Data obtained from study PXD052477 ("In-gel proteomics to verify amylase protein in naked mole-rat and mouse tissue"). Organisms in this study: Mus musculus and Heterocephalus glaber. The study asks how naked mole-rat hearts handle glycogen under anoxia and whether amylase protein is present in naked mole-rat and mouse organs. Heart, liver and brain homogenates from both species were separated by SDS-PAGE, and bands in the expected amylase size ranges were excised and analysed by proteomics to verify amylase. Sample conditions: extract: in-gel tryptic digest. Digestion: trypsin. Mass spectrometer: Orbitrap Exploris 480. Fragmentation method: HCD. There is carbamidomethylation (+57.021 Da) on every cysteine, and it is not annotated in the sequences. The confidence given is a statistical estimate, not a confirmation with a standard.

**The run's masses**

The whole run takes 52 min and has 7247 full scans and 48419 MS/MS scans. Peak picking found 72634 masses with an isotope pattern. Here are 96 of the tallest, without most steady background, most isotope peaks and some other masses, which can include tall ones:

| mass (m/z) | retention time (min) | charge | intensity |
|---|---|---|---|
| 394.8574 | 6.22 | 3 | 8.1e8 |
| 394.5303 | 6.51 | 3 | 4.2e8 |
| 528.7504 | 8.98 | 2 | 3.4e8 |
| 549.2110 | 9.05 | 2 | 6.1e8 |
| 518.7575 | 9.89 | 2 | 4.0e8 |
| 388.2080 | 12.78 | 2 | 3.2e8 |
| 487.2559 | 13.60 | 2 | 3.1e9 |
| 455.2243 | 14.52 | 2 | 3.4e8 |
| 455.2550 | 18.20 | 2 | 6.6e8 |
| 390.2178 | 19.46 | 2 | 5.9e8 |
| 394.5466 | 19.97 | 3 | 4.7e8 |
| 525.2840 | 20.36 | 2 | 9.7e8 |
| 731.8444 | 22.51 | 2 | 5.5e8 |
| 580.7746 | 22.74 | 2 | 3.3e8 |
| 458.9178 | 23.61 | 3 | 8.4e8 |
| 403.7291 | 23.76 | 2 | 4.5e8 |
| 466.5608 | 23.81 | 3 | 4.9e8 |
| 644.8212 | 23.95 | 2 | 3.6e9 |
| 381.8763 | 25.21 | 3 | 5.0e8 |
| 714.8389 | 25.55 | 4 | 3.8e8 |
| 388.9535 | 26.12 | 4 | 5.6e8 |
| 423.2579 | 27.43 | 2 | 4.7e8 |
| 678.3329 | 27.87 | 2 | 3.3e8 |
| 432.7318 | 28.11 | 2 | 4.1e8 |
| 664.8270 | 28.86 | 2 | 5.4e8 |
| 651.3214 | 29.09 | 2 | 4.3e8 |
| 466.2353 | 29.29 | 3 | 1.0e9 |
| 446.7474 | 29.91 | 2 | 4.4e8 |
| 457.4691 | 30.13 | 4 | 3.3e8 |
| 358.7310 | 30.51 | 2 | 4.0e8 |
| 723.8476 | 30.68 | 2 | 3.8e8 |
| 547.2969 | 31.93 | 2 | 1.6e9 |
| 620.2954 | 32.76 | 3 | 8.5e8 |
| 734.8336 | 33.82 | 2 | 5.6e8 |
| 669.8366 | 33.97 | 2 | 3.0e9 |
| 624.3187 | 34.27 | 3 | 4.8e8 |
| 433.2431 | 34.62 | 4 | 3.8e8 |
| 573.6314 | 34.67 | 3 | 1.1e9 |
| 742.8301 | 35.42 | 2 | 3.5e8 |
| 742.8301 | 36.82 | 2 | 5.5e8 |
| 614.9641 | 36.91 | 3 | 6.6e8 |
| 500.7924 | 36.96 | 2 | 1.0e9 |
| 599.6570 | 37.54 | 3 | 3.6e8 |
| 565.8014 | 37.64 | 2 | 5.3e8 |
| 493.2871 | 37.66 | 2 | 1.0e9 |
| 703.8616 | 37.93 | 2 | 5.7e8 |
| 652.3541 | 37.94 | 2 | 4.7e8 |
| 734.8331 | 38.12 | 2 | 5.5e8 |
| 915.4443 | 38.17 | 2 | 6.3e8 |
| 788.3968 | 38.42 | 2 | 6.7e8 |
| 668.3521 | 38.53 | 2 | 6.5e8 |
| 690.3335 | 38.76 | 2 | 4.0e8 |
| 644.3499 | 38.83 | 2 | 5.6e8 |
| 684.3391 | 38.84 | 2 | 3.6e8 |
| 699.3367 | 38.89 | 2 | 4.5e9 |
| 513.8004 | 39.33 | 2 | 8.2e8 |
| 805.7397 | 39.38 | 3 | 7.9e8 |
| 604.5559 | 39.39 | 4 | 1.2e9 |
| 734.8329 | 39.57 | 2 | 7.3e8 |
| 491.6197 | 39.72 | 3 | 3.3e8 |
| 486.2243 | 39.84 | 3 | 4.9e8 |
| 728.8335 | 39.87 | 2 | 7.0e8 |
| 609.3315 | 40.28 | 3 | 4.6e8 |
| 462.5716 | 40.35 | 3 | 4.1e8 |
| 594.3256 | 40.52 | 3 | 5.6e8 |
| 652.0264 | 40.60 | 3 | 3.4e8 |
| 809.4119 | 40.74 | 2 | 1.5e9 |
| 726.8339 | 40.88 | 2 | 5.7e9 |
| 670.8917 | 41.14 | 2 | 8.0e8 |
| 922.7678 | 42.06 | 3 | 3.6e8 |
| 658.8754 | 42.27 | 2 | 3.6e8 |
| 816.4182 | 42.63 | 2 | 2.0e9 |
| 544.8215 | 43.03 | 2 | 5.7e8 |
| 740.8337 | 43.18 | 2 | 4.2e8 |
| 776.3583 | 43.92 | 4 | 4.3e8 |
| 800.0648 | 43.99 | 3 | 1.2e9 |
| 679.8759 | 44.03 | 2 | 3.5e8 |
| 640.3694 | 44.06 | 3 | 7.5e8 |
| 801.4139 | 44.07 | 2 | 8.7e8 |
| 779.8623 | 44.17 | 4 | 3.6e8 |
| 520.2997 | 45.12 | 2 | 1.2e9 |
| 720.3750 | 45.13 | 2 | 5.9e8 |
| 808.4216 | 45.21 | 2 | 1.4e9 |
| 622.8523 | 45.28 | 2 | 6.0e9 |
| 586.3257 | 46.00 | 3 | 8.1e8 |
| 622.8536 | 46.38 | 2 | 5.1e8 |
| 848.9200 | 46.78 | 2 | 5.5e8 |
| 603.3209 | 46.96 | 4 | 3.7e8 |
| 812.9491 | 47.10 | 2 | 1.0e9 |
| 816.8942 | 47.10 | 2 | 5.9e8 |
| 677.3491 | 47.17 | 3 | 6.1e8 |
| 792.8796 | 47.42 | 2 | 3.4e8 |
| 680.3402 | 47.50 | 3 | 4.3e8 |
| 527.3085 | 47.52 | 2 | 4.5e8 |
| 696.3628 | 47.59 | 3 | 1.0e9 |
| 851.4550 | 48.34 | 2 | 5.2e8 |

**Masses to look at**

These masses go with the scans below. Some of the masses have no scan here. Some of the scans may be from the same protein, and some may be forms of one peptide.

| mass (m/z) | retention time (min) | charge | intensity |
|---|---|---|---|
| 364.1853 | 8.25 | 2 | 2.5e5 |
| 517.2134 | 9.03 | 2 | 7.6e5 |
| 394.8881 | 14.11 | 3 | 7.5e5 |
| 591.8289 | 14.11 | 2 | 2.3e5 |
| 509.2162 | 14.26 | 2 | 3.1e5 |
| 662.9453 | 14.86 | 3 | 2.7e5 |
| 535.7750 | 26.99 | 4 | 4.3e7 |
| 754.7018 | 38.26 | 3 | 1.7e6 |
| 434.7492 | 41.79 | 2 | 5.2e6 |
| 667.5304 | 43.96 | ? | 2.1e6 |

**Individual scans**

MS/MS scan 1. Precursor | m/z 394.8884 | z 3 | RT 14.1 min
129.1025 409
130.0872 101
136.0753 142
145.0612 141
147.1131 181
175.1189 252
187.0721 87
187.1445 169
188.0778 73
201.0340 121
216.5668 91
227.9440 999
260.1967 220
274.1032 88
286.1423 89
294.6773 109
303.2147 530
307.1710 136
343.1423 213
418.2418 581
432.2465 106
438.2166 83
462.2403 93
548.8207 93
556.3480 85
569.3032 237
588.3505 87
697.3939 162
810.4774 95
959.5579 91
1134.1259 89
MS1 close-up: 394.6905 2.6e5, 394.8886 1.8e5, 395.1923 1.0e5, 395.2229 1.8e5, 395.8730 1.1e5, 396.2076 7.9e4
Match: SGEVIKHGDLK
Probability: 99%
Annotated peaks: 129.10 y1-18; 130.09 y1-17; 145.06 b2; 147.11 y1; 260.20 y2; 274.10 b3; 286.14 internal GEV; 432.25 y4; 462.24 b9^2+; 569.30 y5; 697.39 y6; 810.48 y7

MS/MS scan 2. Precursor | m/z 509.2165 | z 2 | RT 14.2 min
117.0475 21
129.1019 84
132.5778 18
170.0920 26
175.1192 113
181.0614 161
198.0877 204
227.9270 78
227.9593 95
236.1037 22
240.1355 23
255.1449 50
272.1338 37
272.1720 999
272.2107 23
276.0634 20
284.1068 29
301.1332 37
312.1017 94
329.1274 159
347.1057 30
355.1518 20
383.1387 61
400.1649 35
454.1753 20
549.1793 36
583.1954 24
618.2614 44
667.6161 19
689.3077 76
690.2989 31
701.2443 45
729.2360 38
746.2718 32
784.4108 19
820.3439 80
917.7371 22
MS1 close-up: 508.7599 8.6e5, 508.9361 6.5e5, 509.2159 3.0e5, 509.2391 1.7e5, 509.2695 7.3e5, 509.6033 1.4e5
Match: NT[Dehydrated]MAACDPR
Probability: 90%
Annotated peaks: 170.09 a2; 175.12 y1; 181.06 b2-17; 198.09 b2; 255.14 y2-17; 272.17 y2; 276.06 internal CD; 301.13 a3; 312.10 b3-17; 329.13 b3; 383.14 b4-17; 400.16 b4; 454.18 b5-17; 618.26 y5; 689.31 y6; 729.24 b7-17; 820.34 y7

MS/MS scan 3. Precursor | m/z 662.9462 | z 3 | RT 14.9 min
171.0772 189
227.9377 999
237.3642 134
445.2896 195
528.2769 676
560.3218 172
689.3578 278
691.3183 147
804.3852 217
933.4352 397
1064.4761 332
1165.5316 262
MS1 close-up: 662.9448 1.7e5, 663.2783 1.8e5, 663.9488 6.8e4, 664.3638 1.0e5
Match: ESSDSTNTTMEDEDAKAR
Probability: 90%
Annotated peaks: 445.29 y4; 560.32 y5; 689.36 y6; 804.39 y7; 933.44 y8; 1064.48 y9; 1165.53 y10

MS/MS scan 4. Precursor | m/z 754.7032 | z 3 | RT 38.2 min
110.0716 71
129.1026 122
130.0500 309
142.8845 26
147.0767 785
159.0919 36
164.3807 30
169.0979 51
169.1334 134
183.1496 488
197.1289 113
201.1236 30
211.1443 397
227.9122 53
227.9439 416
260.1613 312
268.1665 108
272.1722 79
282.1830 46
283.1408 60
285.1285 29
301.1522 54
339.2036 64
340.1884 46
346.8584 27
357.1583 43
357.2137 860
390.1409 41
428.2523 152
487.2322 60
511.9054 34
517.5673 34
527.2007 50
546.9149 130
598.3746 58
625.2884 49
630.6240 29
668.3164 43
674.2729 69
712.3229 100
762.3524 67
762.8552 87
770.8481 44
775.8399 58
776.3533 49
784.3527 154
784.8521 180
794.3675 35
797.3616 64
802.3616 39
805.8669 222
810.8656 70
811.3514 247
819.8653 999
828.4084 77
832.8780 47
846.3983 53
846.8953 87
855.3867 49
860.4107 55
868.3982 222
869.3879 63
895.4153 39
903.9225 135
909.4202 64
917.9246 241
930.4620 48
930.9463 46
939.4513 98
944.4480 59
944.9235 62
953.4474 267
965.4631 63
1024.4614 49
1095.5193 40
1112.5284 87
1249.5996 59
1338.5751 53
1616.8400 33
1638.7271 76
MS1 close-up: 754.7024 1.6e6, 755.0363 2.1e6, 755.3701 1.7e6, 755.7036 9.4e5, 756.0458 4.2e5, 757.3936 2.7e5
Match: EGKWQNVHFHCSGAPVAPLQ
Probability: 90%
Annotated peaks: 110.07 immonium H; 130.05 y1-17; 147.08 y1; 159.09 immonium W; 169.10 internal AP; 169.13 internal PV-28; 183.15 internal PL-28; 197.13 internal PV; 211.14 internal PL; 260.16 y2; 268.17 internal APV; 282.18 internal APL; 339.20 y3-18; 340.19 y3-17; 357.21 y3; 428.25 y4; 712.32 b11^2+; 775.84 b13-17^2+; 784.35 b13^2+; 784.85 b13^2+ M+1; 810.87 b14-18^2+; 811.35 b14-17^2+; 819.87 b14^2+; 868.40 b15^2+; 909.42 b16-17^2+; 917.92 b16^2+; 944.45 b17-18^2+; 953.45 b17^2+; 965.46 y17-18^2+; 1638.73 b14

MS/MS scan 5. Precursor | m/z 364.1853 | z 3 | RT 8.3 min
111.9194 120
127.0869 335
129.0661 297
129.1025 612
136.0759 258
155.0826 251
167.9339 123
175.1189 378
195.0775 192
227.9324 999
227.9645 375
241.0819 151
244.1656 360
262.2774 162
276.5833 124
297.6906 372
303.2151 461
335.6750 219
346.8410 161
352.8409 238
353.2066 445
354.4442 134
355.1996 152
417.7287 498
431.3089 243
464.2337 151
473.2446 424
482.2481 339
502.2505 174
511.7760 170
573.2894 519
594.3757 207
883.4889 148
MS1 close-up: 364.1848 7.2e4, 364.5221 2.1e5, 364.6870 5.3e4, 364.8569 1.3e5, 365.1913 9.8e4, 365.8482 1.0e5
Match: no confident match

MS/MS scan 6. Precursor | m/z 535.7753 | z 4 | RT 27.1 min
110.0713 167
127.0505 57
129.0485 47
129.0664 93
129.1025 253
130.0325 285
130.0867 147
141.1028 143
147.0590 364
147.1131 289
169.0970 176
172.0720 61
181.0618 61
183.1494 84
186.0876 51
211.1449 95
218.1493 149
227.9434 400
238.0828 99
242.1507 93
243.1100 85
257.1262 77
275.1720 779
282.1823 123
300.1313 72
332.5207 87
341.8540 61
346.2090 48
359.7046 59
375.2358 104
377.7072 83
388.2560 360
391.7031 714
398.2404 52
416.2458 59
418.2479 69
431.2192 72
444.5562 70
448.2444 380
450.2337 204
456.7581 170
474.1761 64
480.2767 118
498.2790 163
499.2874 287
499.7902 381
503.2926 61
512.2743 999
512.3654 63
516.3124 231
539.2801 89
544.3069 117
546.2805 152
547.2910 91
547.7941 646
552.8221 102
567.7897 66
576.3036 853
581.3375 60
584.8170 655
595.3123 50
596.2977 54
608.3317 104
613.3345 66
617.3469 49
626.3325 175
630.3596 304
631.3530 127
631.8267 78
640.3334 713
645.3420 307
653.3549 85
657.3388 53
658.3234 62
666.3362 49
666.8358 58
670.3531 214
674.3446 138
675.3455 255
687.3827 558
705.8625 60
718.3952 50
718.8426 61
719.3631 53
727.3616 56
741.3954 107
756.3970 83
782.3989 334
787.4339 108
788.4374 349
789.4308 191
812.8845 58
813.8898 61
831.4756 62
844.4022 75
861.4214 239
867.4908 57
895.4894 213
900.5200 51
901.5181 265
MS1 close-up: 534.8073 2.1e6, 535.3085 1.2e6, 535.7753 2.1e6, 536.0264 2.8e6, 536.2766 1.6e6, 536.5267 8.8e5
Match: none found
A peptide near this m/z would explain some peaks: APLLQEAQAK (2+, m/z 534.81): 147.11 y1; 169.10 b2; 218.15 y2; 282.18 b3; 346.21 y3; 674.34 y6; 787.43 y7; 900.52 y8

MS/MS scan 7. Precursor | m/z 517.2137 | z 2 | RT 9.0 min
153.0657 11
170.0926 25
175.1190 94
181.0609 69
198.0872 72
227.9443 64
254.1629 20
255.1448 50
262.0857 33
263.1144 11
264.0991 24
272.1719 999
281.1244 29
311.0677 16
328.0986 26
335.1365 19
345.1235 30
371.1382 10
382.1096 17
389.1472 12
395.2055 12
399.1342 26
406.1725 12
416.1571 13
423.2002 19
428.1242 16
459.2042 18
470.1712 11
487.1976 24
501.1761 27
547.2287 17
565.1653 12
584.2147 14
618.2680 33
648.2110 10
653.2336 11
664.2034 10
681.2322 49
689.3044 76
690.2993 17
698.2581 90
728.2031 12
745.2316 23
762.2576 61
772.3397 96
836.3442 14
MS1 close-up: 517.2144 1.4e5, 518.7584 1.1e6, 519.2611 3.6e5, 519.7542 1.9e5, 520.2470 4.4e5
Relative to scan 2, this peptide measures about 15.99 Da heavier. Shared peaks include that scan's b2, y1, y2, y5 and y6. Moved by the same mass: scan 2's b3 to 345.12, b4 to 416.16, y7 to 836.34.
Match: NT[Dehydrated]M[Oxidation]AACDPR
Probability: 90%
Annotated peaks: 170.09 a2; 175.12 y1; 181.06 b2-17; 198.09 b2; 254.16 y2-18; 255.14 y2-17; 272.17 y2; 281.12 b3-64; 328.10 b3-17; 345.12 b3; 399.13 b4-17; 416.16 b4; 423.20 b5-64; 459.20 a5; 470.17 b5-17; 487.20 b5; 547.23 y4; 618.27 y5; 689.30 y6; 698.26 b7-64; 745.23 b7-17; 762.26 b7; 772.34 y7-64; 836.34 y7

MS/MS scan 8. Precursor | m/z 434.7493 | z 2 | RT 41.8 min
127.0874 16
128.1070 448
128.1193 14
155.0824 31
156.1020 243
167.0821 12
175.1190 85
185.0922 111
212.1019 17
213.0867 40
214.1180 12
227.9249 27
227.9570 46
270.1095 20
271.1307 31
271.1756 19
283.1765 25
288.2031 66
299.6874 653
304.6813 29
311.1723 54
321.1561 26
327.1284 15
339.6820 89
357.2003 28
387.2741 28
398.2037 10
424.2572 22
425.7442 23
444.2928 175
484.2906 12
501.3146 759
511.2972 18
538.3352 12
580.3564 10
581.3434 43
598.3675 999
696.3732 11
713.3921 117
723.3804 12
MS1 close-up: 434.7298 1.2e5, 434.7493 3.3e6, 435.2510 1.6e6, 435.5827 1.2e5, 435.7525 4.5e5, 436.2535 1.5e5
Match: unidentified

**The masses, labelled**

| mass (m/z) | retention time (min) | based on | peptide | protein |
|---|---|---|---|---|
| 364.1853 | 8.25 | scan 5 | unknown | - |
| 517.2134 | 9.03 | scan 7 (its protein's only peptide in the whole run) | NT[Dehydrated]M[Oxidation]AACDPR | Tubb1 (rests on one peptide) |
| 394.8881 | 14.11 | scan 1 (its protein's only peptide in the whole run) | SGEVIKHGDLK | Dnaja4 (rests on one peptide) |
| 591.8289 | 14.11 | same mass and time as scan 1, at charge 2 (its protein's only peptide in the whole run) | SGEVIKHGDLK | Dnaja4 (rests on one peptide) |
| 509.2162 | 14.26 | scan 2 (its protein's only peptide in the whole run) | NT[Dehydrated]MAACDPR | Tubb1 (rests on one peptide) |
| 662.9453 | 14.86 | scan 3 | ESSDSTNTTMEDEDAKAR | Camk2b |
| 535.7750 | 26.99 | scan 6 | unknown | - |
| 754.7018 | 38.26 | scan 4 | EGKWQNVHFHCSGAPVAPLQ | Camk2b |
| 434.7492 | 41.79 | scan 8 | unknown | - |
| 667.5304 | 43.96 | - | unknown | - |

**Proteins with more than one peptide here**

- Scans 3 and 4: 2 peptides of calcium/calmodulin-dependent protein kinase (Camk2b, A0AAX6NYN8, Heterocephalus glaber). These scans cover residues 378-395 and 508-527 of its 527 residues.